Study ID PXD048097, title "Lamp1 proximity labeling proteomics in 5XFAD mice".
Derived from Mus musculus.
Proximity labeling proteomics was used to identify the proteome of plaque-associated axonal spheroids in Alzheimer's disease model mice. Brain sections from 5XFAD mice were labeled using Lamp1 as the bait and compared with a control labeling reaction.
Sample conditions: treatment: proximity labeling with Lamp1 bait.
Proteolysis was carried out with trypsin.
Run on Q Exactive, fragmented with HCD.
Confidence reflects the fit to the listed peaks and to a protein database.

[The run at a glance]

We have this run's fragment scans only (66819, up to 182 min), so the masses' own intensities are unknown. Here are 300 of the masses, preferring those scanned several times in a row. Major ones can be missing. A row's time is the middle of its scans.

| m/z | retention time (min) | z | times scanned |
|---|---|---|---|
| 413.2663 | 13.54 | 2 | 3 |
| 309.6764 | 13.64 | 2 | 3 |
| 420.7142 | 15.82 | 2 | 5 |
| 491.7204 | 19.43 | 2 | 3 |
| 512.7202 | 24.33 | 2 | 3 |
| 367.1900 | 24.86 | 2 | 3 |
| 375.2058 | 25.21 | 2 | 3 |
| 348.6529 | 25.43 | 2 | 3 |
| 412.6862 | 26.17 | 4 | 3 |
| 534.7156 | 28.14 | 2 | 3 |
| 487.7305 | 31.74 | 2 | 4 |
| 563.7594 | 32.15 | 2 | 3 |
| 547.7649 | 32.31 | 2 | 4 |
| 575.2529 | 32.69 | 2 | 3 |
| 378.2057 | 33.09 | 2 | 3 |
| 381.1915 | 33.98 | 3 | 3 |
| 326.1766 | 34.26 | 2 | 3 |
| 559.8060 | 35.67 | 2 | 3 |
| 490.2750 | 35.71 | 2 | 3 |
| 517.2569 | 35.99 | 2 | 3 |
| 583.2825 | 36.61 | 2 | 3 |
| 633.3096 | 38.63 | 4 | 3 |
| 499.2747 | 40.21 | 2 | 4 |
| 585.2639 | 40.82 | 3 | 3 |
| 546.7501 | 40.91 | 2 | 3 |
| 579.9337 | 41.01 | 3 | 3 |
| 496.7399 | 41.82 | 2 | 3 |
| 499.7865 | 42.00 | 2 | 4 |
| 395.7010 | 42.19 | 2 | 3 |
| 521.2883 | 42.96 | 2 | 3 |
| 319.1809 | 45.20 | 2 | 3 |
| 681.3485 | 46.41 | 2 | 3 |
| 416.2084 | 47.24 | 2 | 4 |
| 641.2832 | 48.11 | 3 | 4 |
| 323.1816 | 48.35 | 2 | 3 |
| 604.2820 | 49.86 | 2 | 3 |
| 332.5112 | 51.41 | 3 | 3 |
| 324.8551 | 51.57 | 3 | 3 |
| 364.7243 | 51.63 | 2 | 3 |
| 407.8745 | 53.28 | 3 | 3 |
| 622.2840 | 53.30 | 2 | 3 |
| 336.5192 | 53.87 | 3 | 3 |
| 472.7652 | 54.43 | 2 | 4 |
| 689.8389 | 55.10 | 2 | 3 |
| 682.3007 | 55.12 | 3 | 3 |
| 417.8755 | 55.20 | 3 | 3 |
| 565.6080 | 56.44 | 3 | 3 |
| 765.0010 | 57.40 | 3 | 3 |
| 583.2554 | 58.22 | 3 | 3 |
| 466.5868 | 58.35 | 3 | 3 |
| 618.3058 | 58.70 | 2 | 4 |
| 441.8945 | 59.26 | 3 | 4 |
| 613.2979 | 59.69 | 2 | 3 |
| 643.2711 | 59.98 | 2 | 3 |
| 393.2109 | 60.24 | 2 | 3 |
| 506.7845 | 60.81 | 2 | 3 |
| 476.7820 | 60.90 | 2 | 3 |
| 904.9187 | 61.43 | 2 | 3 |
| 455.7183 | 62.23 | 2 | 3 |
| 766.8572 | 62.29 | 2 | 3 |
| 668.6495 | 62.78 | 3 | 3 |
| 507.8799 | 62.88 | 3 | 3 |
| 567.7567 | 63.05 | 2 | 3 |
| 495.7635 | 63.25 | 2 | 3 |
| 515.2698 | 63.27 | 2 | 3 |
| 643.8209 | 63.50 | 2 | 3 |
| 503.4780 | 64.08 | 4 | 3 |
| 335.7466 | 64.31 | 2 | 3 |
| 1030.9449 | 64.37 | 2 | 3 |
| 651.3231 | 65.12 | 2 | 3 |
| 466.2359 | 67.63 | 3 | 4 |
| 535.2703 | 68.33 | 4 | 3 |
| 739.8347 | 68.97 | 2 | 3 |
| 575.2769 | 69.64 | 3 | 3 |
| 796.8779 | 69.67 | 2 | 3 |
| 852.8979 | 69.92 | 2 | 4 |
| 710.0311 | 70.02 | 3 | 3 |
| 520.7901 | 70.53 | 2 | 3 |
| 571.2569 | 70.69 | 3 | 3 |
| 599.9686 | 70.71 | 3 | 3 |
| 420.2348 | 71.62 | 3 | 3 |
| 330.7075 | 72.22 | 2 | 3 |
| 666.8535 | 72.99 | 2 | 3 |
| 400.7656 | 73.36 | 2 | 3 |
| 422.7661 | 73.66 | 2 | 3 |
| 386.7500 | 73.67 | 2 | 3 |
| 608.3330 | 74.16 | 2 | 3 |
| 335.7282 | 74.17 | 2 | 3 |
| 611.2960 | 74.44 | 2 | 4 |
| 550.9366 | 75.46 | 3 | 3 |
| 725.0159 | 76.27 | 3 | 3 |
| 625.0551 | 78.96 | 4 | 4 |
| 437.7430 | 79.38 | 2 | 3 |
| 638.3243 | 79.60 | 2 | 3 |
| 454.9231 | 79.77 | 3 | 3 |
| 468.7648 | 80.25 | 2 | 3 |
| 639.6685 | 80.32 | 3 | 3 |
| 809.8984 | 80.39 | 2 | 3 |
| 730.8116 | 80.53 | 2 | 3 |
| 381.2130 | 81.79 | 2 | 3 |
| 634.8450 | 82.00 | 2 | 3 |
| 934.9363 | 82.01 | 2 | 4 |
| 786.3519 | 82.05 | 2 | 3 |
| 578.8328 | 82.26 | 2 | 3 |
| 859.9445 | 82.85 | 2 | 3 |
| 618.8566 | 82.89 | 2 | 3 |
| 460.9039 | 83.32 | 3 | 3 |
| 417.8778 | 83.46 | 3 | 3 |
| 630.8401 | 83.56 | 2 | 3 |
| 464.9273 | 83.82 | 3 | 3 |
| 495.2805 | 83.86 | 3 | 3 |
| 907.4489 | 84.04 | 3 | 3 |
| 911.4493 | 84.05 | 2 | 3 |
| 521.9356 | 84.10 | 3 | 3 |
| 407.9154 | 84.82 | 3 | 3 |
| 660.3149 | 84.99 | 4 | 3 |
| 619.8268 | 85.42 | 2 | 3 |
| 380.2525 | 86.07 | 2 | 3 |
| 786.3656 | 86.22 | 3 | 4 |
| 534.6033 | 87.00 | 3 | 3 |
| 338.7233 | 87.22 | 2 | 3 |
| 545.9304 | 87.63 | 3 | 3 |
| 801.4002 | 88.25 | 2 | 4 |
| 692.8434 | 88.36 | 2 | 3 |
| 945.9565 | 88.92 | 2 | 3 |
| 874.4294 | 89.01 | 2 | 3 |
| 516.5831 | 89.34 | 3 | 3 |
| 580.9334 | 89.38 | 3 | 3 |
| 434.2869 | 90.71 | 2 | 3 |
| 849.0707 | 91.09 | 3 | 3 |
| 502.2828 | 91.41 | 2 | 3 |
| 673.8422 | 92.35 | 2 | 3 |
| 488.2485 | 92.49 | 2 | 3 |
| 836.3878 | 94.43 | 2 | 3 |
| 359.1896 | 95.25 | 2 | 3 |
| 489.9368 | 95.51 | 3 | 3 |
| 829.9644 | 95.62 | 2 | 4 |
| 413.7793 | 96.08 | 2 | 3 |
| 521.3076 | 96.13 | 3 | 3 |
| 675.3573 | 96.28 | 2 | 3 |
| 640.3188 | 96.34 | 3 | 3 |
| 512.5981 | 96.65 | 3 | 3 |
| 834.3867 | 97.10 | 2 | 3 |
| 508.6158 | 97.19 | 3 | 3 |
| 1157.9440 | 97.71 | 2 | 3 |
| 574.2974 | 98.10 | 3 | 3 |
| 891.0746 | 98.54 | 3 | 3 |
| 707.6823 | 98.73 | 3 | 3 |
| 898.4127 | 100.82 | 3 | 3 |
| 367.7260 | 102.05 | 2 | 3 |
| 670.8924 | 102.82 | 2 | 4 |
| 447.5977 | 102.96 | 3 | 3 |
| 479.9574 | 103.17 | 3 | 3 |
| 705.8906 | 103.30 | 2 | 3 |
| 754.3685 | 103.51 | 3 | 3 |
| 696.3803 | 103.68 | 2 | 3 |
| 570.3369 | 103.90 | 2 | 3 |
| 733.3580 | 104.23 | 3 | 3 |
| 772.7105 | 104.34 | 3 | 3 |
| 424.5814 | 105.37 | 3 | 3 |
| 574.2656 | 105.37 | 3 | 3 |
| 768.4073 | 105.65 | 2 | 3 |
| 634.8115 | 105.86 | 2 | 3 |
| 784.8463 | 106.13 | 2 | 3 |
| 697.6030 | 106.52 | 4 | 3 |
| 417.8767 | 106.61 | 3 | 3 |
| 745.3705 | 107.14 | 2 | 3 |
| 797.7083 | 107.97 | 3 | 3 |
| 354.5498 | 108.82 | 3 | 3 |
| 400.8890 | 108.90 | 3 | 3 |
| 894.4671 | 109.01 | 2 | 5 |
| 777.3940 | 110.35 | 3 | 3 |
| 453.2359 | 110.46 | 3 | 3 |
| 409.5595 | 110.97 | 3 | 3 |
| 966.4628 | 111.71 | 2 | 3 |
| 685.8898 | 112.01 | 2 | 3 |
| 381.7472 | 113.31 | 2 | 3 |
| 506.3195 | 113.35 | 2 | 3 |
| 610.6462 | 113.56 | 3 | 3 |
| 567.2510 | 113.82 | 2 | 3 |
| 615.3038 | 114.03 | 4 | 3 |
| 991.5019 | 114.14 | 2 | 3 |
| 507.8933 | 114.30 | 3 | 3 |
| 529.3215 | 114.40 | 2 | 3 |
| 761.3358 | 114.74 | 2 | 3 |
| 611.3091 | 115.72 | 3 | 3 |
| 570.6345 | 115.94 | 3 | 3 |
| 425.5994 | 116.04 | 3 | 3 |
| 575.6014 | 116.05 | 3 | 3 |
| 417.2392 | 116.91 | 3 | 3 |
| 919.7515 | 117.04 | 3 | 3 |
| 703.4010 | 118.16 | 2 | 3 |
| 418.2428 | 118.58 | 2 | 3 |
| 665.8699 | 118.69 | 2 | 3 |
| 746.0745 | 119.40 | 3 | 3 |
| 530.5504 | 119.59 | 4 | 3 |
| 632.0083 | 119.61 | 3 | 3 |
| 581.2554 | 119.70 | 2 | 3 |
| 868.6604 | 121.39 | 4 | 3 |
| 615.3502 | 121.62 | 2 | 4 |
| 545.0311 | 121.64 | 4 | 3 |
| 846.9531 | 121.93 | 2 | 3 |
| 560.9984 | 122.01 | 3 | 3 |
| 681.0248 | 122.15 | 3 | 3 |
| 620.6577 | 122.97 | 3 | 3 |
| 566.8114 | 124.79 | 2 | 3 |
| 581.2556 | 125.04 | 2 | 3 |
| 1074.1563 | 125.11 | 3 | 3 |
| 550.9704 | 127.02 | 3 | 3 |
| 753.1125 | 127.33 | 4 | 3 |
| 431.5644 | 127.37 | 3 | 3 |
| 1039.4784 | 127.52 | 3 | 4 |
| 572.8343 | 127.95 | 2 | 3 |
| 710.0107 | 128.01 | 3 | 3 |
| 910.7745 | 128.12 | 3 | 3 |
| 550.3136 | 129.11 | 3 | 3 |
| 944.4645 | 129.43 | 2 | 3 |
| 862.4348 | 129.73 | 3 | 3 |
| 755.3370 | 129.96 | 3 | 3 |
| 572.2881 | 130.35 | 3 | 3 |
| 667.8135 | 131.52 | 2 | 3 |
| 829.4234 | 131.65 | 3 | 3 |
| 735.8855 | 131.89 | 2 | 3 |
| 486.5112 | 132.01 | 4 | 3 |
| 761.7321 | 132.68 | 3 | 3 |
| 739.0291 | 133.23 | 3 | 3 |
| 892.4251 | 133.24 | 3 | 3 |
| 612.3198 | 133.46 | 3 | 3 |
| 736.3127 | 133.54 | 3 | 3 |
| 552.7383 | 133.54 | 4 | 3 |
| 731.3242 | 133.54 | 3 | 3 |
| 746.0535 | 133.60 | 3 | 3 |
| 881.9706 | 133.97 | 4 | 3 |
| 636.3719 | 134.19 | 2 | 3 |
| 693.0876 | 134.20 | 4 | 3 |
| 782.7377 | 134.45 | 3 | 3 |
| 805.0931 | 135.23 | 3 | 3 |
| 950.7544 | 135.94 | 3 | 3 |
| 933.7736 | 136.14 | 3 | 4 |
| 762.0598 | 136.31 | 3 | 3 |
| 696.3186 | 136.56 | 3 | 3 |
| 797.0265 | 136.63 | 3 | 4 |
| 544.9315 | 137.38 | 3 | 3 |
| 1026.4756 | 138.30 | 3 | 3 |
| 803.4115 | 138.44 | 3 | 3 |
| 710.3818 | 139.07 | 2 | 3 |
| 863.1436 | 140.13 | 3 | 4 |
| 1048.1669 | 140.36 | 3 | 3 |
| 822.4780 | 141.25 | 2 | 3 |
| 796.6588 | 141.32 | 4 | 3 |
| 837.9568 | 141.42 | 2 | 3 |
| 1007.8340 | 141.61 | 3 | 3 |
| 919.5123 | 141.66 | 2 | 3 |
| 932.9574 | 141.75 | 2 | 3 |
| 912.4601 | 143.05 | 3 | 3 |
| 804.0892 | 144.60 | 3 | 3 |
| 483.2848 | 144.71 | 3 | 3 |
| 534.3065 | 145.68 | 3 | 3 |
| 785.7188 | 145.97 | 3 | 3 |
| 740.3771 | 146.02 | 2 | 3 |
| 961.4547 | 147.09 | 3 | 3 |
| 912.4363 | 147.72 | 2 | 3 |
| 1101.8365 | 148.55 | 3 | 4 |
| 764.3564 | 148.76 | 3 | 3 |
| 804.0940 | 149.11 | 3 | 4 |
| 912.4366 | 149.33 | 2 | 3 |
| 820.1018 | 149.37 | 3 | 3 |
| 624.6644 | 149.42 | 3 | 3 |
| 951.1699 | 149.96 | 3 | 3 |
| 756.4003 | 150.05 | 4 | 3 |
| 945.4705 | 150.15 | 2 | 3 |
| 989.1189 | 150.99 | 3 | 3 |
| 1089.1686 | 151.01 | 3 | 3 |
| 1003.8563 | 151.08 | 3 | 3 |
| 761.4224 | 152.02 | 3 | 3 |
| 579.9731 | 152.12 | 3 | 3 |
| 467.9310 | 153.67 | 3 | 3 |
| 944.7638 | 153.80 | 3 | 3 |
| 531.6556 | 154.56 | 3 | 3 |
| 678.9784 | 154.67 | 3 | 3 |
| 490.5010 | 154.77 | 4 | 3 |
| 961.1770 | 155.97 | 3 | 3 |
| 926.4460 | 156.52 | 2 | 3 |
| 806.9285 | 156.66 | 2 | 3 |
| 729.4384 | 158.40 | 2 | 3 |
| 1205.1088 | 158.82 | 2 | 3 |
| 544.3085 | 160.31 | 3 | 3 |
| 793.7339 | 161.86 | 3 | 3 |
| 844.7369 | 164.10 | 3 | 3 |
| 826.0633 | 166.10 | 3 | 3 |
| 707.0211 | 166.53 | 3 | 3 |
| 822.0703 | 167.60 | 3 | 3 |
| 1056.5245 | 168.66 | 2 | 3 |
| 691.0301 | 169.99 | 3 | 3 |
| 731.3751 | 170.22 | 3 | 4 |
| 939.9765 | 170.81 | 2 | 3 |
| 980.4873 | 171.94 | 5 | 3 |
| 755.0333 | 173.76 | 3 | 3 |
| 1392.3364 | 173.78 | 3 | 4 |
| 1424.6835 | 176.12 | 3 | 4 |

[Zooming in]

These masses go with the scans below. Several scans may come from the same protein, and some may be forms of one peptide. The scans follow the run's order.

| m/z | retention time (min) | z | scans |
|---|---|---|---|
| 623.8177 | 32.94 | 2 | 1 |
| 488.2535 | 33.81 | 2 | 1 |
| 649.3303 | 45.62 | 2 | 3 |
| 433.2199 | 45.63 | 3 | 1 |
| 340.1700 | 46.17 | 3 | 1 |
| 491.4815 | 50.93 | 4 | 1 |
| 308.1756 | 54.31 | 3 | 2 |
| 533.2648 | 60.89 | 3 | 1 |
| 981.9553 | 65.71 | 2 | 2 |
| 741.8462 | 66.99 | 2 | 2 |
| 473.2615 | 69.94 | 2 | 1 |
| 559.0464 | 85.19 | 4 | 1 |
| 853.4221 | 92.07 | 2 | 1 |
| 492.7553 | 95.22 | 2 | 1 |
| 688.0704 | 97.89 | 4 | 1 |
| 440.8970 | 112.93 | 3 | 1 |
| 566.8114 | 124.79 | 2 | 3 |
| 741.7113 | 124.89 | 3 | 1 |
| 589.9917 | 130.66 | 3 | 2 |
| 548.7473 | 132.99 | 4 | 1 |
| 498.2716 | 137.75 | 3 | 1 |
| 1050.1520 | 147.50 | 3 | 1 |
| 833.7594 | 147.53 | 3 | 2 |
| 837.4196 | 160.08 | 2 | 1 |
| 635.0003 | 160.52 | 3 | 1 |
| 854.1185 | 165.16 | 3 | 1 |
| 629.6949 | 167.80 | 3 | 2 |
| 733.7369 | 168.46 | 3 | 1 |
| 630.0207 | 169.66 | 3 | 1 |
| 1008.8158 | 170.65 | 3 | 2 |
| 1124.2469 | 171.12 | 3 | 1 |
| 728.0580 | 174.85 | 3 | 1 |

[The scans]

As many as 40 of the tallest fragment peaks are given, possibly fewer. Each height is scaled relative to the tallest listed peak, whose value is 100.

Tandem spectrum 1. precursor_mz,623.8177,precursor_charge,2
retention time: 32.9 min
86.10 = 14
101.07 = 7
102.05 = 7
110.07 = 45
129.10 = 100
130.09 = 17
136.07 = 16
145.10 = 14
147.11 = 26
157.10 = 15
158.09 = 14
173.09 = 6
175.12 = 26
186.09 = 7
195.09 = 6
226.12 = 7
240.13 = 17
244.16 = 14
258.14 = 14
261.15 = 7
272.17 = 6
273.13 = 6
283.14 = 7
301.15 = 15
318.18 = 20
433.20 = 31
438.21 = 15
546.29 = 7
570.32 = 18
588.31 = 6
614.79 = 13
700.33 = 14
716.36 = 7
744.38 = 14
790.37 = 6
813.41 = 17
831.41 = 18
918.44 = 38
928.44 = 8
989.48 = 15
Fragment ions: 147.11 = y1, 244.16 = y2, 570.32 = y6, 744.38 = y8, 831.41 = y9, 918.44 = y10, 989.48 = y11, 157.10 = b2, 258.14 = b3, 130.09 = y1-17, 813.41 = y9-18, 240.13 = b3-18, 129.10 = a2, 145.10 = int. TA-28, 173.09 = int. TA
Candidate peptides:
1. GVTASSSSPASAPK (99%)

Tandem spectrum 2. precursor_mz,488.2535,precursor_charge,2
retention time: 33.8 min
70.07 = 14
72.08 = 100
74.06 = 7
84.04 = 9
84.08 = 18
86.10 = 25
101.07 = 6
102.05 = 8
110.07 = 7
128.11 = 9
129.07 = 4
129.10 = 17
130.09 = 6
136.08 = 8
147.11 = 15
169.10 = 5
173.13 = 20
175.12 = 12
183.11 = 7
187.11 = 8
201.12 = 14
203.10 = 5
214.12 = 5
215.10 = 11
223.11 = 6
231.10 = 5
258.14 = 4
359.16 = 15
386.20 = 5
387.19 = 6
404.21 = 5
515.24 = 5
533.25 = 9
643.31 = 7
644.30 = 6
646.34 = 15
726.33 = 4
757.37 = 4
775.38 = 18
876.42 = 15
Fragment ions: 147.11 = y1, 404.21 = y3, 533.25 = y4, 646.34 = y5, 775.38 = y6, 876.42 = y7, 201.12 = b2, 129.10 = y1-18, 130.09 = y1-17, 258.14 = y2-18, 386.20 = y3-18, 387.19 = y3-17, 515.24 = y4-18, 757.37 = y6-18, 183.11 = b2-18, 173.13 = a2, 203.10 = int. TE-28, 231.10 = int. TE, 72.08 = imm(V), 74.06 = imm(T), 84.04 = imm(E-18), 84.08 = imm(K-17), 86.10 = imm(L/I), 101.07 = imm(Q), 102.05 = imm(E)
Candidate peptides:
1. VTELEQEK (99%)

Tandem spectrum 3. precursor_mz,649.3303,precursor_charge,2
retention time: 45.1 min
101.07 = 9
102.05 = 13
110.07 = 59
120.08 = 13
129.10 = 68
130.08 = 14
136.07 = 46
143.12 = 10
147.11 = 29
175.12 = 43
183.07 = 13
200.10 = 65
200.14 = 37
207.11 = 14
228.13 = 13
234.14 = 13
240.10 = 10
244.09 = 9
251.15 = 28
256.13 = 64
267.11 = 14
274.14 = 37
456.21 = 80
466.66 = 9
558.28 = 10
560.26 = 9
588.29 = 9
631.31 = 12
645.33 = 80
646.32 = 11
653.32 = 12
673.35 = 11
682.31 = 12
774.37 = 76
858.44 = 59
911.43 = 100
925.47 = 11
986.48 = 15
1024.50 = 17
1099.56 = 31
Fragment ions: 175.12 = y1, 645.33 = y6, 774.37 = y7, 911.43 = y8, 456.21 = y8^2+, 274.14 = b3, 653.32 = b6, 256.13 = b3-18, 200.14 = int. NI-28, 228.13 = int. NI, 244.09 = int. GEG, 251.15 = int. LH, 267.11 = int. HE, 102.05 = imm(E), 110.07 = imm(H)
Candidate peptides:
1. SSVLHEGEGNIR (90%)

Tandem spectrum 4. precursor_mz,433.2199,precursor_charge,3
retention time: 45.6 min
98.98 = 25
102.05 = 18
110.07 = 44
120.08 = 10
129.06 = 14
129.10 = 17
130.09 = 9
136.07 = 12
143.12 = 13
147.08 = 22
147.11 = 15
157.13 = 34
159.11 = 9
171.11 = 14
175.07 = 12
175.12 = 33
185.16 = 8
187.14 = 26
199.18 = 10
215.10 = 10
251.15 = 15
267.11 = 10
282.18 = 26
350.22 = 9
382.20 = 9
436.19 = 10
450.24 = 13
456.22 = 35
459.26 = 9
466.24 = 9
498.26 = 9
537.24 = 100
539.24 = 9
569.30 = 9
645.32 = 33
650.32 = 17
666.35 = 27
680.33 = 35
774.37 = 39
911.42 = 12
Same neutral mass as scan 3, in a different charge state. Shared peaks include scan 3's y1, y6, y7, y8 and y8^2+.
Fragment ions: 175.12 = y1, 459.26 = y4, 645.32 = y6, 774.37 = y7, 911.42 = y8, 456.22 = y8^2+, 175.07 = b2, 147.08 = a2, 350.22 = int. VLH, 102.05 = imm(E), 110.07 = imm(H)
Candidate peptides:
1. SSVLHEGEGNIR (99%)

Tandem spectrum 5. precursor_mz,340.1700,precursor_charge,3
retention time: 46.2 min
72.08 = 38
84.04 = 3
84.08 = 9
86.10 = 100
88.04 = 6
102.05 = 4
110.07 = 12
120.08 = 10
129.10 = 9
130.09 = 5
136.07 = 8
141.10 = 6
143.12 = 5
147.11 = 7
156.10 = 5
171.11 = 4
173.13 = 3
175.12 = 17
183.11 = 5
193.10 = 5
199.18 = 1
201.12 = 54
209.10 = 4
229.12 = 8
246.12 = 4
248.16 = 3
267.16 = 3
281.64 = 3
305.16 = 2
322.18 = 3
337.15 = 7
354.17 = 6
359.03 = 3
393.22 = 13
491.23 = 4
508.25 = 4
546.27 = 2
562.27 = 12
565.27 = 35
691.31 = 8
Fragment ions: 175.12 = y1, 562.27 = y4, 281.64 = y4^2+, 691.31 = y5, 229.12 = b2, 337.15 = y5-18^2+, 88.04 = a1, 201.12 = a2, 72.08 = imm(V), 84.04 = imm(E-18), 86.10 = imm(L/I), 102.05 = imm(E)
Candidate peptides:
1. DIVENIC[Carbamidomethyl]R (80%)

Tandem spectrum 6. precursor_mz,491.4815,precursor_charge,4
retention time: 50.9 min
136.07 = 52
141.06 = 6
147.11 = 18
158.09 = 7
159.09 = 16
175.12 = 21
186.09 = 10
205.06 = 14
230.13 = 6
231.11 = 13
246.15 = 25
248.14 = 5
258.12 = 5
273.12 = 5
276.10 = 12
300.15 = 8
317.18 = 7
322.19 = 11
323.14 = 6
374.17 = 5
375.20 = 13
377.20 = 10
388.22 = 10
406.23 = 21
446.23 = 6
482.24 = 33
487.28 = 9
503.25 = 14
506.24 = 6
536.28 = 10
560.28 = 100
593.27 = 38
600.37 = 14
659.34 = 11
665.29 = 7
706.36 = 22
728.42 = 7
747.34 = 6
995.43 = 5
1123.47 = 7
Fragment ions: 175.12 = y1, 246.15 = y2, 375.20 = y3, 446.23 = y4, 503.25 = y5, 560.28 = y6, 659.34 = y7, 593.27 = y17^3+, 186.09 = b2, 323.14 = b3, 665.29 = b7-18, 995.43 = b10-18, 1123.47 = b11-18, 158.09 = a2, 273.12 = int. SGQ, 136.07 = imm(Y), 159.09 = imm(W)
Candidate peptides:
1. NAHSATTWSGQYVGGAEAR (99%)

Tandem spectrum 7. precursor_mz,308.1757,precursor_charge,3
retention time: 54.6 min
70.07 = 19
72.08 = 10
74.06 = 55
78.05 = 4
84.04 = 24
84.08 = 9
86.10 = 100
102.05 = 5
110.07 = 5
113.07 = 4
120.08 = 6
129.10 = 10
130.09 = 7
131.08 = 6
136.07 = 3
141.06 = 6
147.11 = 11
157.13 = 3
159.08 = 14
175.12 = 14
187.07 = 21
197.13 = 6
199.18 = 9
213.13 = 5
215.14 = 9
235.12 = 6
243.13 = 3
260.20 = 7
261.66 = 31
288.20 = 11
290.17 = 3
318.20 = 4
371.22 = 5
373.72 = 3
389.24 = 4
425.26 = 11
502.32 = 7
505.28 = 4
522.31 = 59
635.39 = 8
Fragment ions: 175.12 = y1, 288.20 = y2, 425.26 = y3, 213.13 = y3^2+, 522.31 = y4, 261.66 = y4^2+, 635.39 = y5, 318.20 = y5^2+, 159.08 = b2, 505.28 = y4-17, 373.72 = y6-18^2+, 141.06 = b2-18, 74.06 = a1, 131.08 = a2, 187.07 = int. GE, 215.14 = int. EL-28, 235.12 = int. PH, 243.13 = int. EL, 70.07 = imm(P), 84.04 = imm(E-18), 86.10 = imm(L/I), 102.05 = imm(E), 110.07 = imm(H)
Candidate peptides:
1. TGELPHLR (99%)

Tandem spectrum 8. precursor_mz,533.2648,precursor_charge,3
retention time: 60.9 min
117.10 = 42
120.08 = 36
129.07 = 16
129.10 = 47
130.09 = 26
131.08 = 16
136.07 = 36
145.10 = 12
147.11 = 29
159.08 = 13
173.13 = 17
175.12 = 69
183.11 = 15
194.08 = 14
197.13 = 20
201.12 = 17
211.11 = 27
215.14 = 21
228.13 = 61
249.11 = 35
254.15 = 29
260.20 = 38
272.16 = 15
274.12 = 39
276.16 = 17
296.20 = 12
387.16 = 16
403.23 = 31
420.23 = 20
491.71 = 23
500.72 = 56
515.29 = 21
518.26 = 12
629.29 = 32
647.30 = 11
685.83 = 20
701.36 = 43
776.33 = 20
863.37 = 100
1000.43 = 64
Fragment ions: 175.12 = y1, 403.23 = y3, 518.26 = y4, 647.30 = y5, 776.33 = y6, 863.37 = y7, 1000.43 = y8, 500.72 = y8^2+, 629.29 = y11^2+, 685.83 = y12^2+, 228.13 = b2, 491.71 = y8-18^2+, 211.11 = b2-17, 131.08 = int. SA-28, 159.08 = int. SA, 173.13 = int. IS-28, 183.11 = int. IS-18, 201.12 = int. IS, 254.15 = int. ISA-18, 272.16 = int. ISA
Candidate peptides:
1. VQISAVHSEEDIDR (99%)

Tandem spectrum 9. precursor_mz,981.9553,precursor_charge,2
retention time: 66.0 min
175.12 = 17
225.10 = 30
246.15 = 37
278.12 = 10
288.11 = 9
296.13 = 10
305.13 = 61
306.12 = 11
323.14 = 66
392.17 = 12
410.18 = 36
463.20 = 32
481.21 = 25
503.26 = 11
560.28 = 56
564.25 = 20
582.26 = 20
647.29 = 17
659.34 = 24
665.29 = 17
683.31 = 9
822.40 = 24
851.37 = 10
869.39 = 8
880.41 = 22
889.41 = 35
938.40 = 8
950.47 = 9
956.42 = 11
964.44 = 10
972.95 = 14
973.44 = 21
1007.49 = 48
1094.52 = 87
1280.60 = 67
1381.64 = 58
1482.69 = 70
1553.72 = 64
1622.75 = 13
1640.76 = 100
Same neutral mass as scan 6, in a different charge state, but 15 min later. Shared peaks include scan 6's b3, y1, y2, y5, y6 and y7.
Fragment ions: 175.12 = y1, 246.15 = y2, 503.26 = y5, 560.28 = y6, 659.34 = y7, 822.40 = y8, 950.47 = y9, 1007.49 = y10, 1094.52 = y11, 1280.60 = y12, 1381.64 = y13, 1482.69 = y14, 1553.72 = y15, 1640.76 = y16, 889.41 = y17^2+, 323.14 = b3, 410.18 = b4, 481.21 = b5, 582.26 = b6, 683.31 = b7, 869.39 = b8, 956.42 = b9, 1622.75 = y16-18, 880.41 = y17-18^2+, 305.13 = b3-18, 306.12 = b3-17, 392.17 = b4-18, 463.20 = b5-18, 564.25 = b6-18, 665.29 = b7-18, 851.37 = b8-18, 938.40 = b9-18, 972.95 = p-18^2+, 973.44 = p-17^2+, 225.10 = int. HS, 278.12 = int. AHS-18, 296.13 = int. AHS
Candidate peptides:
1. NAHSATTWSGQYVGGAEAR (99%)

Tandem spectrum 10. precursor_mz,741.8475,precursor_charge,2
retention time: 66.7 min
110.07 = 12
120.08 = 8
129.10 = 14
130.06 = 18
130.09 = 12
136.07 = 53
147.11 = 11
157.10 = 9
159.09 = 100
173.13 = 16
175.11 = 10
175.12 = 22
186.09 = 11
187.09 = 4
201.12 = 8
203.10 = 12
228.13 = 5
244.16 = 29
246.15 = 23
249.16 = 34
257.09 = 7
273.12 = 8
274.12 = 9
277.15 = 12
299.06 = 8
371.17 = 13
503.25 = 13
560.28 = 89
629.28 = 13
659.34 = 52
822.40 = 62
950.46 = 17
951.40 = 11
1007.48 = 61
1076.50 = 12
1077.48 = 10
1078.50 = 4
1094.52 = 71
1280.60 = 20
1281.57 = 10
Relative to scan 9, the neutral mass is about 480.22 Da lighter. The peaks in common include that scan's y5, y6, y7, y8, y9, y10, y11 and y12.
Fragment ions: 175.12 = y1, 246.15 = y2, 503.25 = y5, 560.28 = y6, 659.34 = y7, 822.40 = y8, 950.46 = y9, 1007.48 = y10, 1094.52 = y11, 1280.60 = y12, 203.10 = b2, 1076.50 = y11-18, 1077.48 = y11-17, 371.17 = b3-18, 175.11 = a2, 129.10 = int. VG-28, 157.10 = int. VG, 186.09 = int. GQ, 273.12 = int. SGQ, 274.12 = int. WS, 136.07 = imm(Y), 159.09 = imm(W)
Candidate peptides:
1. TTWSGQYVGGAEAR (99%)

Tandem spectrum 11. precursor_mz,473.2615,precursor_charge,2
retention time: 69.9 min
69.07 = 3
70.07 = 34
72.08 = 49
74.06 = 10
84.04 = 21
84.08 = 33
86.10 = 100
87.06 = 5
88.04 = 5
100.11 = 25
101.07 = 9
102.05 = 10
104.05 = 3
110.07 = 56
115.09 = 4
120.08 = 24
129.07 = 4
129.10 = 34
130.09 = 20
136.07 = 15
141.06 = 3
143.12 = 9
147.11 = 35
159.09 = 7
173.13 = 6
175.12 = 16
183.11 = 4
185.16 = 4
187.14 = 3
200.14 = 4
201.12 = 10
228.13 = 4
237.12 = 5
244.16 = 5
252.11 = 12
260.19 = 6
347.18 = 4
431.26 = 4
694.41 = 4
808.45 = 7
Fragment ions: 147.11 = y1, 260.19 = y2, 694.41 = y6, 808.45 = y7, 252.11 = b2, 129.10 = y1-18, 130.09 = y1-17, 347.18 = b3-18, 173.13 = int. SI-28, 183.11 = int. SI-18, 200.14 = int. NL-28, 201.12 = int. SI, 228.13 = int. NL, 84.08 = imm(K-17), 86.10 = imm(L/I), 87.06 = imm(N), 110.07 = imm(H), 120.08 = imm(F)
Candidate peptides:
1. HNLFSSIK (99%)

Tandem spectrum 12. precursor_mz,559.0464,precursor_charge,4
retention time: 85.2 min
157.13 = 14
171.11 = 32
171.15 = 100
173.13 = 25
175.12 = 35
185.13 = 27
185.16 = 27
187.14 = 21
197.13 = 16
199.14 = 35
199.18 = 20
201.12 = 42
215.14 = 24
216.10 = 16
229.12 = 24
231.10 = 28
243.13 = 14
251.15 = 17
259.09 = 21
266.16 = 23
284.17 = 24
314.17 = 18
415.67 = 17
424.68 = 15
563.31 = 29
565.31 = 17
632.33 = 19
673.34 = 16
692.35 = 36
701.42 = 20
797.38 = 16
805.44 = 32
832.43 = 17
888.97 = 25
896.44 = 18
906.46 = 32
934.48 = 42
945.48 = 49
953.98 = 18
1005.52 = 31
Fragment ions: 284.17 = y2, 832.43 = y13^2+, 888.97 = y14^2+, 199.14 = b2, 266.16 = y2-18, 171.15 = a2
Candidate peptides:
1. VVEELEDRPELQHVYLHK (60%)

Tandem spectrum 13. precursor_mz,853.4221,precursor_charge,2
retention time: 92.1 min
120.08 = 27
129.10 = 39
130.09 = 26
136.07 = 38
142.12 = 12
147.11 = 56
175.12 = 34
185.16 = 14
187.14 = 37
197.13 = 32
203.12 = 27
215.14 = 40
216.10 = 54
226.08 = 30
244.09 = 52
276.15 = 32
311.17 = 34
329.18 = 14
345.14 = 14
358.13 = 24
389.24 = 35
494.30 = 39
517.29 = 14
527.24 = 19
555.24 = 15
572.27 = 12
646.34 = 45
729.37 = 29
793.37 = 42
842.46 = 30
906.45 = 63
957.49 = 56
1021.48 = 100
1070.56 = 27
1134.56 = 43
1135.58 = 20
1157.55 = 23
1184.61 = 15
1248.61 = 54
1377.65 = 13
Fragment ions: 147.11 = y1, 276.15 = y2, 389.24 = y3, 517.29 = y4, 646.34 = y5, 793.37 = y6, 906.45 = y7, 1021.48 = y8, 1134.56 = y9, 1248.61 = y10, 1377.65 = y11, 215.14 = b2, 329.18 = b3, 572.27 = b5, 129.10 = y1-18, 130.09 = y1-17, 729.37 = y6-64, 842.46 = y7-64, 957.49 = y8-64, 1070.56 = y9-64, 1184.61 = y10-64, 197.13 = b2-18, 311.17 = b3-18, 555.24 = b5-17, 187.14 = a2, 216.10 = int. TN, 226.08 = int. NE-18, 244.09 = int. NE, 345.14 = int. TNE, 358.13 = int. NEN
Candidate peptides:
1. LTNENLDLM[Oxidation]EQLEK (99%)

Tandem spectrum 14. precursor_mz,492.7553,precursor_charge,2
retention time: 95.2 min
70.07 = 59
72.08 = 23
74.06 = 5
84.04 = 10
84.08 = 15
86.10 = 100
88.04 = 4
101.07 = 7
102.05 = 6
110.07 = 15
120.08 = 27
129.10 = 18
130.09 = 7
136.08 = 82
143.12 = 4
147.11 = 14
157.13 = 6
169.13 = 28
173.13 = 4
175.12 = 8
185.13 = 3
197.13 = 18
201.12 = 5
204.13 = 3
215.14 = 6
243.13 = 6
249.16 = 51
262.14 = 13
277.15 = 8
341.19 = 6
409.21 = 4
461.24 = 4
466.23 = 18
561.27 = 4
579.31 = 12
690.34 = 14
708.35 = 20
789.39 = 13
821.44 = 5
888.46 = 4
Fragment ions: 147.11 = y1, 262.14 = y2, 409.21 = y3, 466.23 = y4, 579.31 = y5, 708.35 = y6, 821.44 = y7, 277.15 = b2, 129.10 = y1-18, 130.09 = y1-17, 690.34 = y6-18, 249.16 = a2, 215.14 = int. IE-28, 243.13 = int. IE, 84.04 = imm(E-18), 84.08 = imm(K-17), 86.10 = imm(L/I), 88.04 = imm(D), 102.05 = imm(E), 120.08 = imm(F), 136.08 = imm(Y)
Candidate peptides:
1. YIEIGFDK (99%)

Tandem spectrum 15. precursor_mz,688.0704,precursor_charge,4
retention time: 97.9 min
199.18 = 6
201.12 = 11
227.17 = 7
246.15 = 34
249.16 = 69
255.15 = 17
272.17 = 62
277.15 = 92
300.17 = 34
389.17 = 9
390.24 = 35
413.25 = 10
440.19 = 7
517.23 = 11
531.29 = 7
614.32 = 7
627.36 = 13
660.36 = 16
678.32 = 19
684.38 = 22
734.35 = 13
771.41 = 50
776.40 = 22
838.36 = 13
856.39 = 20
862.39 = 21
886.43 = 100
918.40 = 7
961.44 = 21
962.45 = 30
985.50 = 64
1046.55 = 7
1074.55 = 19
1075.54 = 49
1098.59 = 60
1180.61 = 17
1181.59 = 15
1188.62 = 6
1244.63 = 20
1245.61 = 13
Fragment ions: 246.15 = y2, 531.29 = y5, 678.32 = y6, 1244.63 = y11, 856.39 = y16^2+, 838.36 = b8, 614.32 = y6-64, 1180.61 = y11-64
Candidate peptides:
1. SKM[Oxidation]EAAGFTVSGADHPIC[Carbamidomethyl]PVM[Oxidation]LGDAR (60%)

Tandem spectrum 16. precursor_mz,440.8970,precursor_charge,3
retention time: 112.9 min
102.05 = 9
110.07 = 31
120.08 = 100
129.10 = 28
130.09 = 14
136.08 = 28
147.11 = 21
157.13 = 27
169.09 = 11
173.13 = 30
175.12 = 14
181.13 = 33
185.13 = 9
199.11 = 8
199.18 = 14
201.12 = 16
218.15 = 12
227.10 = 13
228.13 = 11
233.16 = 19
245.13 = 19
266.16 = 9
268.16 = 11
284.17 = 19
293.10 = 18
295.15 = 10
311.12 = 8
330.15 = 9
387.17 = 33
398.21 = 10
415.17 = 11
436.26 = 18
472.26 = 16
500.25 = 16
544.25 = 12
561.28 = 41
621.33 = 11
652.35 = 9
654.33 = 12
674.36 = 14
Fragment ions: 147.11 = y1, 284.17 = y2, 398.21 = y3, 561.28 = y4, 674.36 = y5, 330.15 = b3, 387.17 = b4, 500.25 = b5, 129.10 = y1-18, 130.09 = y1-17, 266.16 = y2-18, 544.25 = y4-17, 245.13 = a2, 472.26 = a5, 228.13 = int. IGG, 415.17 = int. YNH, 110.07 = imm(H), 120.08 = imm(F), 136.08 = imm(Y)
Candidate peptides:
1. [Formyl]-MIGGLFIYNHK (85%)

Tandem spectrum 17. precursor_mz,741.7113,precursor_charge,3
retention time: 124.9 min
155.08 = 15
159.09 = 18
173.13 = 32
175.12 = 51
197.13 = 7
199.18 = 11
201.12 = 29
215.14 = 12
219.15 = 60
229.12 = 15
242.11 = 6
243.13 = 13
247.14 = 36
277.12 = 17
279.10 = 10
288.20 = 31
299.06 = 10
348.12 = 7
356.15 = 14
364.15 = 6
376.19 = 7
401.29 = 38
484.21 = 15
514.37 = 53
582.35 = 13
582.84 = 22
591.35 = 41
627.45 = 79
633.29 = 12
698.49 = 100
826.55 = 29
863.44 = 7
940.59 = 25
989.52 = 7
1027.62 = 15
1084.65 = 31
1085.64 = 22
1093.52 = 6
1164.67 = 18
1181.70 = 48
Fragment ions: 175.12 = y1, 288.20 = y2, 401.29 = y3, 514.37 = y4, 627.45 = y5, 698.49 = y6, 826.55 = y7, 940.59 = y8, 1027.62 = y9, 1084.65 = y10, 1181.70 = y11, 591.35 = y11^2+, 247.14 = b2, 376.19 = b3, 1164.67 = y11-17, 582.35 = y11-18^2+, 582.84 = y11-17^2+, 219.15 = a2, 155.08 = int. PG, 242.11 = int. GSP, 277.12 = int. FE, 356.15 = int. PGSN, 364.15 = int. FES, 484.21 = int. PGSNQ
Candidate peptides:
1. VFESTC[Carbamidomethyl]SSGSPGSNQALLLLR (90%)

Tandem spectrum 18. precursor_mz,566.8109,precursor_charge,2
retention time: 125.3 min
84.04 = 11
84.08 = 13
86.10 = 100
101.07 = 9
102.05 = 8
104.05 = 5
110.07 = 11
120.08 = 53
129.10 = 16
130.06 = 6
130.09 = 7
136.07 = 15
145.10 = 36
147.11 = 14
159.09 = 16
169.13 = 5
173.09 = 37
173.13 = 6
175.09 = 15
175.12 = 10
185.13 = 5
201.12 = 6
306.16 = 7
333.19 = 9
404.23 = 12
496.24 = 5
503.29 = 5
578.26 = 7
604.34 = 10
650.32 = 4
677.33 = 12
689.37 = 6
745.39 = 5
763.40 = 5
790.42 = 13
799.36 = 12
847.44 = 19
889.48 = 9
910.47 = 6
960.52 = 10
Fragment ions: 147.11 = y1, 333.19 = y2, 404.23 = y3, 503.29 = y4, 604.34 = y5, 790.42 = y6, 847.44 = y7, 960.52 = y8, 173.09 = b2, 129.10 = y1-18, 130.09 = y1-17, 145.10 = a2, 173.13 = int. TV-28, 185.13 = int. AL, 201.12 = int. TV, 84.08 = imm(K-17), 86.10 = imm(L/I), 159.09 = imm(W)
Candidate peptides:
1. TALGWTVAWK (99%)

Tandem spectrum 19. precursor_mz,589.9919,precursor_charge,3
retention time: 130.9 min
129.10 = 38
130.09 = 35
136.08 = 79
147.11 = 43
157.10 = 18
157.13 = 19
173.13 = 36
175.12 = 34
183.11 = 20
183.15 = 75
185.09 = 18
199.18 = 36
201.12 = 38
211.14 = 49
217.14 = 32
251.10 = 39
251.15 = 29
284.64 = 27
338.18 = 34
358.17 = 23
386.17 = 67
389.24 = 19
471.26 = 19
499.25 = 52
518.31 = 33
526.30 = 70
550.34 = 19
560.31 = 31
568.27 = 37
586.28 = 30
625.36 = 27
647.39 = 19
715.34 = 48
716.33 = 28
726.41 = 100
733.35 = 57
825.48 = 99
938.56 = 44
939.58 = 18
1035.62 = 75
Fragment ions: 147.11 = y1, 389.24 = y3, 526.30 = y4, 625.36 = y5, 726.41 = y6, 825.48 = y7, 938.56 = y8, 1035.62 = y9, 518.31 = y9^2+, 185.09 = b2, 386.17 = b4, 499.25 = b5, 586.28 = b6, 733.35 = b7, 129.10 = y1-18, 130.09 = y1-17, 568.27 = b6-18, 715.34 = b7-18, 157.10 = a2, 358.17 = a4, 173.13 = int. IS-28, 183.11 = int. IS-18, 183.15 = int. PL-28, 201.12 = int. IS, 211.14 = int. PL, 251.15 = int. HL, 338.18 = int. TVH, 647.39 = int. PLVTVH
Candidate peptides:
1. PSSNISFPLVTVHLEK (99%)

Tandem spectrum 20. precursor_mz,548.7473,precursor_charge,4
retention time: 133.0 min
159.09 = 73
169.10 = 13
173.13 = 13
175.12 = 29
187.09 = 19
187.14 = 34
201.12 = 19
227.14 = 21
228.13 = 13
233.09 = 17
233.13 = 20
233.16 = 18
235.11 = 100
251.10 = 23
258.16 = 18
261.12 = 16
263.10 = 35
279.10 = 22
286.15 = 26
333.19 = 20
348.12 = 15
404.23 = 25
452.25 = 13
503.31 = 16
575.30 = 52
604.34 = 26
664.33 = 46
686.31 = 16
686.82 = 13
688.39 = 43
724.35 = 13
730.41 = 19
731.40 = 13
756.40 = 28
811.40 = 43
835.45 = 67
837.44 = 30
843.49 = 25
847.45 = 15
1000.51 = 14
Fragment ions: 333.19 = y2, 404.23 = y3, 604.34 = y5, 847.45 = y7, 279.10 = b2, 348.12 = b3-18, 251.10 = a2, 159.09 = imm(W)
Candidate peptides:
1. YDSAPATDGSGTALGWTVAWK and a potassium ion in place of a proton (+37.956 Da), position not fixed by the fragments (40%)

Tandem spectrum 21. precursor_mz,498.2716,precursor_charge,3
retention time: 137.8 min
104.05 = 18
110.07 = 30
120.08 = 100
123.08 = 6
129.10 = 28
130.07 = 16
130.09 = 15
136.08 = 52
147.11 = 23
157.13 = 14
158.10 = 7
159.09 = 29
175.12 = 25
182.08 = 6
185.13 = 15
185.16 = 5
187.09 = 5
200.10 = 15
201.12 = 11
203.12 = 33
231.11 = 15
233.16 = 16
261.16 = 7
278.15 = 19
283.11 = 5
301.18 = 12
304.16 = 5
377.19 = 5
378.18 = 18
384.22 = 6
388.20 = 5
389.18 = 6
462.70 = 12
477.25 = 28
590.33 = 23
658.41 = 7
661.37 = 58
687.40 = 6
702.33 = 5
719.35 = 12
Fragment ions: 147.11 = y1, 278.15 = y2, 477.25 = y4, 590.33 = y5, 661.37 = y6, 231.11 = b2, 378.18 = b3, 719.35 = b6, 129.10 = y1-18, 130.09 = y1-17, 388.20 = y3-18, 389.18 = y3-17, 702.33 = b6-17, 203.12 = a2, 157.13 = int. IA-28, 185.13 = int. IA, 200.10 = int. AQ, 233.16 = int. FI-28, 261.16 = int. FI, 384.22 = int. ALAQ, 104.05 = imm(M), 120.08 = imm(F)
Candidate peptides:
1. MVFINNIALAQMK (99%)

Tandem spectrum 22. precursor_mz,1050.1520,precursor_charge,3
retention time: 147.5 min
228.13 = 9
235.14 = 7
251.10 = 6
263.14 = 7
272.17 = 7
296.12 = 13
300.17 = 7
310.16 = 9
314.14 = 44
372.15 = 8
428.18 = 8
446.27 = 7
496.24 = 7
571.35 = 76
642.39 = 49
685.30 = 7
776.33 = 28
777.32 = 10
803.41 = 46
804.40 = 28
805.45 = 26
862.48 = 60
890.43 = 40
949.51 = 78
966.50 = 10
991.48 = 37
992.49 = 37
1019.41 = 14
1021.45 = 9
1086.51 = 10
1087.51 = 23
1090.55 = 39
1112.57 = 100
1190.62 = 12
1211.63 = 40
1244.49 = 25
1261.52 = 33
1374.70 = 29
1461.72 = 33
Fragment ions: 571.35 = y5, 642.39 = y6, 805.45 = y7, 862.48 = y8, 949.51 = y9, 1112.57 = y10, 1211.63 = y11, 1374.70 = y12, 1461.72 = y13, 300.17 = b2, 776.33 = b6, 1019.41 = b8, 1261.52 = b10, 992.49 = y18-18^2+, 1244.49 = b10-17, 272.17 = a2, 235.14 = int. YV-28, 251.10 = int. SY, 263.14 = int. YV, 296.12 = int. PTD-18, 314.14 = int. PTD, 372.15 = int. NEQ, 428.18 = int. NPTD
Candidate peptides:
1. LWM[Oxidation]DDVNEQNPTDISYVYSGYAPLSVR (99%)

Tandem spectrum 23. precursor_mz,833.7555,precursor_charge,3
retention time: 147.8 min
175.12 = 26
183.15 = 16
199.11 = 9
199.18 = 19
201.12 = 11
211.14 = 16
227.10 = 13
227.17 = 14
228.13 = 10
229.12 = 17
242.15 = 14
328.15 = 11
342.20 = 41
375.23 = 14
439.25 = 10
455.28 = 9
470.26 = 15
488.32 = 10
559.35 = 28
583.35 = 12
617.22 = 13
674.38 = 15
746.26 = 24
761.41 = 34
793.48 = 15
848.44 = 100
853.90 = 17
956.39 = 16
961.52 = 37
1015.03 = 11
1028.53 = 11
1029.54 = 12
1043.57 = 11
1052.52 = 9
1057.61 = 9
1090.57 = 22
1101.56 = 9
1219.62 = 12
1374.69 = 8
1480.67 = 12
Fragment ions: 175.12 = y1, 375.23 = y3, 488.32 = y4, 559.35 = y5, 674.38 = y6, 761.41 = y7, 848.44 = y8, 961.52 = y9, 1090.57 = y10, 1219.62 = y11, 1480.67 = y13, 853.90 = y15^2+, 229.12 = b2, 342.20 = b3, 455.28 = b4, 583.35 = b5, 793.48 = b7, 201.12 = a2, 183.15 = int. PL-28, 199.11 = int. PE-28, 199.18 = int. II-28, 211.14 = int. PL, 227.10 = int. PE, 227.17 = int. II, 242.15 = int. IQ, 328.15 = int. PET, 470.26 = int. DIIQ, 617.22 = int. PETC[Carbamidomethyl]E, 746.26 = int. PETC[Carbamidomethyl]EE
Candidate peptides:
1. LDIIQPLPETC[Carbamidomethyl]EEISSDALTVR (90%)

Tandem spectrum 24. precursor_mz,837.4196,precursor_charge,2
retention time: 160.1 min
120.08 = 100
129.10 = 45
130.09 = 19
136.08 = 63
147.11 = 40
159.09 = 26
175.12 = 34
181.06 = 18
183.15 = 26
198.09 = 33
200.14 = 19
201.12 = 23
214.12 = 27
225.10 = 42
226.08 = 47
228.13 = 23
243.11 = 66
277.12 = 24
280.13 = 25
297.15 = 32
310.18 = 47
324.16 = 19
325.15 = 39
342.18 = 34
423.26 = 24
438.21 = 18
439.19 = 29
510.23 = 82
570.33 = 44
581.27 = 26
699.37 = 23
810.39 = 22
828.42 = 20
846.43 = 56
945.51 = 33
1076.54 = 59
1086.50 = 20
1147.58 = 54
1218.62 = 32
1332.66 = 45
Fragment ions: 147.11 = y1, 310.18 = y2, 423.26 = y3, 570.33 = y4, 699.37 = y5, 846.43 = y6, 945.51 = y7, 1076.54 = y8, 1147.58 = y9, 1218.62 = y10, 1332.66 = y11, 243.11 = b2, 342.18 = b3, 129.10 = y1-18, 130.09 = y1-17, 225.10 = b2-18, 226.08 = b2-17, 324.16 = b3-18, 325.15 = b3-17, 438.21 = b4-18, 439.19 = b4-17, 510.23 = b5-17, 581.27 = b6-17, 810.39 = b8-18, 1086.50 = b10-18, 214.12 = int. NV, 277.12 = int. FE, 120.08 = imm(F), 136.08 = imm(Y)
Candidate peptides:
1. QNVNAAMVFEFLYK (99%)

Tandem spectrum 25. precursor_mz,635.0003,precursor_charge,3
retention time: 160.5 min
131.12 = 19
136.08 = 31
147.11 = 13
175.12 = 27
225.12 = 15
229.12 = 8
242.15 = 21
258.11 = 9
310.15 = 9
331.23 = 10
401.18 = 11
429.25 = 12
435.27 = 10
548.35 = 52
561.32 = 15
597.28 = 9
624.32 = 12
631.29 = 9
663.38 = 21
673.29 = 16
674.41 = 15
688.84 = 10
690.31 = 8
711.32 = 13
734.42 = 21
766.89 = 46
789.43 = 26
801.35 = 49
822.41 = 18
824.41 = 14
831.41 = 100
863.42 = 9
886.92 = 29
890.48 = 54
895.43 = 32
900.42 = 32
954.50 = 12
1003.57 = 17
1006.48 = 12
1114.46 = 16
Fragment ions: 147.11 = y1, 331.23 = y3, 561.32 = y5, 674.41 = y6, 789.43 = y7, 890.48 = y8, 1003.57 = y9, 310.15 = b3, 673.29 = b6, 801.35 = b7, 401.18 = b7^2+, 900.42 = b8
Candidate peptides:
1. TAHSFEQVLTDITEAIK (99%)

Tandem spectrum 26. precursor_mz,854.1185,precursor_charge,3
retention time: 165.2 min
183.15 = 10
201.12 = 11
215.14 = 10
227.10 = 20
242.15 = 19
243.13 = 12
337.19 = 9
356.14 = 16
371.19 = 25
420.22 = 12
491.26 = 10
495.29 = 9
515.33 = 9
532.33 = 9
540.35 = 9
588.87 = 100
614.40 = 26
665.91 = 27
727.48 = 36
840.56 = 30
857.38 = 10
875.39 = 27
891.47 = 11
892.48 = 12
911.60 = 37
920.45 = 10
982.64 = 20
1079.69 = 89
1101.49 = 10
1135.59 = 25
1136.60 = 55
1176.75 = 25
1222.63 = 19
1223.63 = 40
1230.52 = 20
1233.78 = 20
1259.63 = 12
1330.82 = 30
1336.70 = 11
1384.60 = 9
Fragment ions: 515.33 = y4, 614.40 = y5, 727.48 = y6, 840.56 = y7, 911.60 = y8, 982.64 = y9, 1079.69 = y10, 540.35 = y10^2+, 1176.75 = y11, 588.87 = y11^2+, 1330.82 = y13, 665.91 = y13^2+, 242.15 = b3, 875.39 = b9, 1101.49 = b11, 1230.52 = b12, 1384.60 = b14, 892.48 = y17-17^2+, 495.29 = b6-18, 857.38 = b9-18, 227.10 = int. PE, 337.19 = int. PPAA, 356.14 = int. PEE, 420.22 = int. PGPPA, 491.26 = int. PGPPAA
Candidate peptides:
1. LAGTGLC[Carbamidomethyl]SDPEEPGPPAAIIVNLLR (99%)
Probably co-isolated: LEQISPFPFDLIMR, charge 2, m/z 853.45; its peaks: 243.13 = b2, 371.19 = b3, 532.33 = y4, 1135.59 = y9, 1222.63 = y10

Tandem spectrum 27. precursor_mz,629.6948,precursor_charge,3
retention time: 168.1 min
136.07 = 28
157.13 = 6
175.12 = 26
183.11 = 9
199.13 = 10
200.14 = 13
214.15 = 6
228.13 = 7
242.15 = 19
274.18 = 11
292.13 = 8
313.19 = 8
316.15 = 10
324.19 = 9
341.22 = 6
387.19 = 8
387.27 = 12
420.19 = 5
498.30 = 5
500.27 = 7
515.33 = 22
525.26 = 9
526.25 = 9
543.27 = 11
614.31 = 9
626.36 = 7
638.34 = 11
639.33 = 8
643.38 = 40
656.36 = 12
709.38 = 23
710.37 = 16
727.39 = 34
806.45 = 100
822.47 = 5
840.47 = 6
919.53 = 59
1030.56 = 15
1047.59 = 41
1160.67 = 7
Fragment ions: 175.12 = y1, 274.18 = y2, 387.27 = y3, 515.33 = y4, 643.38 = y5, 806.45 = y6, 919.53 = y7, 1047.59 = y8, 1160.67 = y9, 228.13 = b2, 341.22 = b3, 543.27 = b5, 656.36 = b6, 727.39 = b7, 840.47 = b8, 498.30 = y4-17, 626.36 = y5-17, 1030.56 = y8-17, 324.19 = b3-17, 525.26 = b5-18, 526.25 = b5-17, 638.34 = b6-18, 639.33 = b6-17, 709.38 = b7-18, 710.37 = b7-17, 822.47 = b8-18, 200.14 = a2, 214.15 = int. IQ-28, 242.15 = int. IQ, 292.13 = int. YQ, 313.19 = int. AIQ, 316.15 = int. LSD, 387.19 = int. SDLA, 420.19 = int. YQQ, 136.07 = imm(Y)
Candidate peptides:
1. QVLSDLAIQIYQQLVR (99%)

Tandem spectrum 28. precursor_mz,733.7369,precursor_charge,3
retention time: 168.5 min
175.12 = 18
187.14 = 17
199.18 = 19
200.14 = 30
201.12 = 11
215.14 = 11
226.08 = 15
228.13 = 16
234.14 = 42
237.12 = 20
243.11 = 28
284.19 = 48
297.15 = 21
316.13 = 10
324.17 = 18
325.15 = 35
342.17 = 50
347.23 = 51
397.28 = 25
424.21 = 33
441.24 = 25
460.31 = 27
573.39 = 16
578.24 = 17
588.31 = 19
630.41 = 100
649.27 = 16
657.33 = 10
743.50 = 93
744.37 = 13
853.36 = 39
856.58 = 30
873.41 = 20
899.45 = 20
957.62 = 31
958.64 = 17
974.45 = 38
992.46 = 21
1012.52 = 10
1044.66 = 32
Fragment ions: 234.14 = y2, 347.23 = y3, 460.31 = y4, 573.39 = y5, 630.41 = y6, 743.50 = y7, 856.58 = y8, 1044.66 = y10, 243.11 = b2, 342.17 = b3, 441.24 = b4, 588.31 = b5, 992.46 = b9, 226.08 = b2-17, 324.17 = b3-18, 325.15 = b3-17, 424.21 = b4-17, 657.33 = b6-18, 873.41 = b8-18, 974.45 = b9-18, 187.14 = int. TL-28, 201.12 = int. LS, 215.14 = int. TL, 284.19 = int. LIG, 397.28 = int. LIGL
Candidate peptides:
1. QNVVFSSETYSTLIGLLLSK (99%)

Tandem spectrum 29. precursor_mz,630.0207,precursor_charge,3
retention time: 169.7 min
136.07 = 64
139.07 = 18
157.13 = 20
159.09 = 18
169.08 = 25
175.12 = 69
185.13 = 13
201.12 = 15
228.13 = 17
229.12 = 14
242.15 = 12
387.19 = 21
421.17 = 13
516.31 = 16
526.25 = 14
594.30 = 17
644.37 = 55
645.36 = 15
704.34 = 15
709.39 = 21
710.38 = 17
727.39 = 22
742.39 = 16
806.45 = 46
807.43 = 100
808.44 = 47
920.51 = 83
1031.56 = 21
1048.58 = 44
Compared with scan 27, the neutral mass is about 0.98 Da heavier. Recurring here: scan 27's b2, b7 and y1. Shifted by that mass: that scan's y4 to 516.31, y5 to 644.37, y6 to 807.43, y7 to 920.51, y8 to 1048.58.
Fragment ions: 175.12 = y1, 516.31 = y4, 644.37 = y5, 807.43 = y6, 920.51 = y7, 1048.58 = y8, 228.13 = b2, 727.39 = b7, 1031.56 = y8-17, 526.25 = b5-17, 709.39 = b7-18, 710.38 = b7-17, 157.13 = int. LA-28, 185.13 = int. LA, 201.12 = int. LS, 229.12 = int. DL, 242.15 = int. IQ, 387.19 = int. SDLA, 136.07 = imm(Y)
Candidate peptides:
1. QVLSDLAIQIYQQ[Deamidated]LVR (85%)
2. QVLSDLAIQIYQ[Deamidated]QLVR (5%)

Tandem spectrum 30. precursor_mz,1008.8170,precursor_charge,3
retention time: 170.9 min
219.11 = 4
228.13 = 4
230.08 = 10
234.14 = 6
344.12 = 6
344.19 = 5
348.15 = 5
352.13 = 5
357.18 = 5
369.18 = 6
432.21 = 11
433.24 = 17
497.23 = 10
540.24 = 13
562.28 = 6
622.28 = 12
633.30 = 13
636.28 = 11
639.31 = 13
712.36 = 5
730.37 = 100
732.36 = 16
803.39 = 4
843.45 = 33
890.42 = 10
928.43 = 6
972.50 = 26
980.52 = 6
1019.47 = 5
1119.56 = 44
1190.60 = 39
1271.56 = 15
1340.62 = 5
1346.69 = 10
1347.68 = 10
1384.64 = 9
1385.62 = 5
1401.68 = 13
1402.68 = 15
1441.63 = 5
Fragment ions: 234.14 = y2, 433.24 = y4, 562.28 = y5, 730.37 = y7, 843.45 = y8, 972.50 = y9, 1119.56 = y10, 1190.60 = y11, 1346.69 = y13, 230.08 = b2, 344.12 = b3, 540.24 = b5, 639.31 = b6, 1271.56 = b11, 1384.64 = b12, 344.19 = y3-18, 712.36 = y7-18, 357.18 = y7-17^2+, 622.28 = b6-17, 219.11 = int. AF, 228.13 = int. GVA, 348.15 = int. AFE, 352.13 = int. MYG, 369.18 = int. PAEA, 497.23 = int. PAEAQ, 1347.68 = y13 isotope
Candidate peptides:
1. DNNPVVM[Oxidation]LENELMYGVAFELPAEAQSK (98%)

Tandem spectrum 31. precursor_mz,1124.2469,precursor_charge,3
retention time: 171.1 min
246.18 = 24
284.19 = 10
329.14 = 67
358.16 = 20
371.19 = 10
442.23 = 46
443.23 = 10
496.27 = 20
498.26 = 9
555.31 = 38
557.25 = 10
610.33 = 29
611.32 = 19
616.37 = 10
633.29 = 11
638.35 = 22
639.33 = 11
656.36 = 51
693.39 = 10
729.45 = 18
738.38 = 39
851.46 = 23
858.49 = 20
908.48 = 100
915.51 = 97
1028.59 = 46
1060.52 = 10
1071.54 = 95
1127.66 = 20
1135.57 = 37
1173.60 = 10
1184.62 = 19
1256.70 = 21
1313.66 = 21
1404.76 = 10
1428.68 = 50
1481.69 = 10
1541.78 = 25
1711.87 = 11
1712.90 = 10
Fragment ions: 246.18 = y2, 496.27 = y4, 738.38 = y6, 851.46 = y7, 908.48 = y8, 1071.54 = y9, 1184.62 = y10, 1313.66 = y11, 1428.68 = y12, 1541.78 = y13, 1711.87 = y15, 329.14 = b3, 442.23 = b4, 555.31 = b5, 656.36 = b6, 638.35 = b6-18, 639.33 = b6-17, 284.19 = int. GLI, 358.16 = int. IDE
Candidate peptides:
1. NVDLLTPLASQ[Deamidated]LTYEGLIDEIYGIQNSYVK (50%)
2. NVDLLTPLASQLTYEGLIDEIYGIQNSYVK with an M+1 precursor (40%)

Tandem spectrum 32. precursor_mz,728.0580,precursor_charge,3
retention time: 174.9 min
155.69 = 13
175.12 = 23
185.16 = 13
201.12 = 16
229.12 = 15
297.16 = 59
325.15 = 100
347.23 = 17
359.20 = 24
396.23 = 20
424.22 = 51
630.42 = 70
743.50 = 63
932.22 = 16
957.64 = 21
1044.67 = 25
Compared with scan 28, the neutral mass is about 17.04 Da lighter. Recurring here: scan 28's y3, y6, y7 and y10.
Fragment ions: 347.23 = y3, 630.42 = y6, 743.50 = y7, 957.64 = y9, 1044.67 = y10, 325.15 = b3, 424.22 = b4, 297.16 = a3, 396.23 = a4, 201.12 = int. LS
Candidate peptides:
1. [Gln->pyro-Glu]-QNVVFSSETYSTLIGLLLSK (90%)

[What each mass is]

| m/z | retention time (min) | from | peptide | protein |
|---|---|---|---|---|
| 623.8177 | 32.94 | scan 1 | GVTASSSSPASAPK | Ncam1 |
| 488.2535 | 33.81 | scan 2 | VTELEQEK | Myo5a |
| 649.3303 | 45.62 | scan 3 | SSVLHEGEGNIR | Vps41 |
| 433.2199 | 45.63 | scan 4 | SSVLHEGEGNIR | Vps41 |
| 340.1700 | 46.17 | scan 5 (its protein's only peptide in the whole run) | DIVENIC[Carbamidomethyl]R (uncertain) | Tmpo, if the peptide is right (rests on one peptide) |
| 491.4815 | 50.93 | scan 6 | NAHSATTWSGQYVGGAEAR | Streptavidin (P22629) of Streptomyces avidinii, a contaminant |
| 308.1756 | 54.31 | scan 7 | TGELPHLR | Myo5a |
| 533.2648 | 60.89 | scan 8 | VQISAVHSEEDIDR | Gcat |
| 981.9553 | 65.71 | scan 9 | NAHSATTWSGQYVGGAEAR | Streptavidin (P22629) of Streptomyces avidinii, a contaminant |
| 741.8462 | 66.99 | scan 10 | TTWSGQYVGGAEAR | Streptavidin (P22629) of Streptomyces avidinii, a contaminant |
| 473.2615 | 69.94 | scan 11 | HNLFSSIK | Vps41 |
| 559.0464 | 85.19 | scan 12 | VVEELEDRPELQHVYLHK (uncertain) | Vps41, if the peptide is right |
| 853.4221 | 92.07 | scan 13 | LTNENLDLM[Oxidation]EQLEK | a variant or close relative of Myo5a |
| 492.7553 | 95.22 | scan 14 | YIEIGFDK | Myo5a |
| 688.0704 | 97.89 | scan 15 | SKM[Oxidation]EAAGFTVSGADHPIC[Carbamidomethyl]PVM[Oxidation]LGDAR (uncertain) | Gcat, if the peptide is right |
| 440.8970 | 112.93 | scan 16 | [Formyl]-MIGGLFIYNHK | Ap2m1 |
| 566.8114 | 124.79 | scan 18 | TALGWTVAWK | Streptavidin (P22629) of Streptomyces avidinii, a contaminant |
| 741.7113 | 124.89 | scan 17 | VFESTC[Carbamidomethyl]SSGSPGSNQALLLLR | Lrpprc |
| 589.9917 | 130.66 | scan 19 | PSSNISFPLVTVHLEK | Lrpprc |
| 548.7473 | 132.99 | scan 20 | YDSAPATDGSGTALGWTVAWK plus a potassium ion in place of a proton (+37.956 Da), site not determined (only a guess) | Streptavidin (P22629) of Streptomyces avidinii, a contaminant, if the peptide is right |
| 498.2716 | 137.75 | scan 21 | MVFINNIALAQMK | Lrpprc |
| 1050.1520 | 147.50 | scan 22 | LWM[Oxidation]DDVNEQNPTDISYVYSGYAPLSVR | Vps33a |
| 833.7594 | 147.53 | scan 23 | LDIIQPLPETC[Carbamidomethyl]EEISSDALTVR | Vps41 |
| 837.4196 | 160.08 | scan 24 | QNVNAAMVFEFLYK | Ap2m1 |
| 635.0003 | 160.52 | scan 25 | TAHSFEQVLTDITEAIK | Dclk2 (or a close relative) |
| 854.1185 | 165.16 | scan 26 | LAGTGLC[Carbamidomethyl]SDPEEPGPPAAIIVNLLR | Nlrx1 |
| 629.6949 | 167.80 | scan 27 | QVLSDLAIQIYQQLVR | Myo5a |
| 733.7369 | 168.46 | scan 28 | QNVVFSSETYSTLIGLLLSK | Lrpprc |
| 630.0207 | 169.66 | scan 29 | QVLSDLAIQIYQQ[Deamidated]LVR (site uncertain) | Myo5a |
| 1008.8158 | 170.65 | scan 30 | DNNPVVM[Oxidation]LENELMYGVAFELPAEAQSK | Pdhb |
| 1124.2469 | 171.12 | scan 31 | NVDLLTPLASQ[Deamidated]LTYEGLIDEIYGIQNSYVK (uncertain) | Vps33a |
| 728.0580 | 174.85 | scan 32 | [Gln->pyro-Glu]-QNVVFSSETYSTLIGLLLSK | Lrpprc |

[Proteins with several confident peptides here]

- Scans 2, 7, 13, 14, 27 and 29: 5 peptides of Unconventional myosin-Va (Myo5a, Q99104) or of its close relatives.
- Scans 3, 4, 11 and 23: 3 peptides of Vacuolar protein sorting-associated protein 41 homolog (Vps41, Q5KU39). These scans cover residues 163-174, 303-324 and 545-552 of its 853 residues. Scan 12 may belong here too.
- Scans 6, 9, 10 and 18: 3 peptides of Streptavidin (P22629, Streptomyces avidinii), a common contaminant. These scans cover residues 95-104 and 109-127 of its 183 residues. Scan 20 may belong here too.
- Scans 16 and 24: 2 peptides of AP-2 complex subunit mu (Ap2m1, P84091). These scans cover residues 1-11 and 71-84 of its 435 residues.
- Scans 17, 19, 21, 28 and 32: 4 peptides of Leucine-rich PPR motif-containing protein, mitochondrial (Lrpprc, Q6PB66). These scans cover residues 107-127, 819-834, 1060-1079 and 1175-1187 of its 1392 residues.
- Scans 22 and 31: 2 peptides of Vacuolar protein sorting-associated protein 33A (Vps33a, Q9D2N9). These scans cover residues 233-262 and 474-500 of its 598 residues.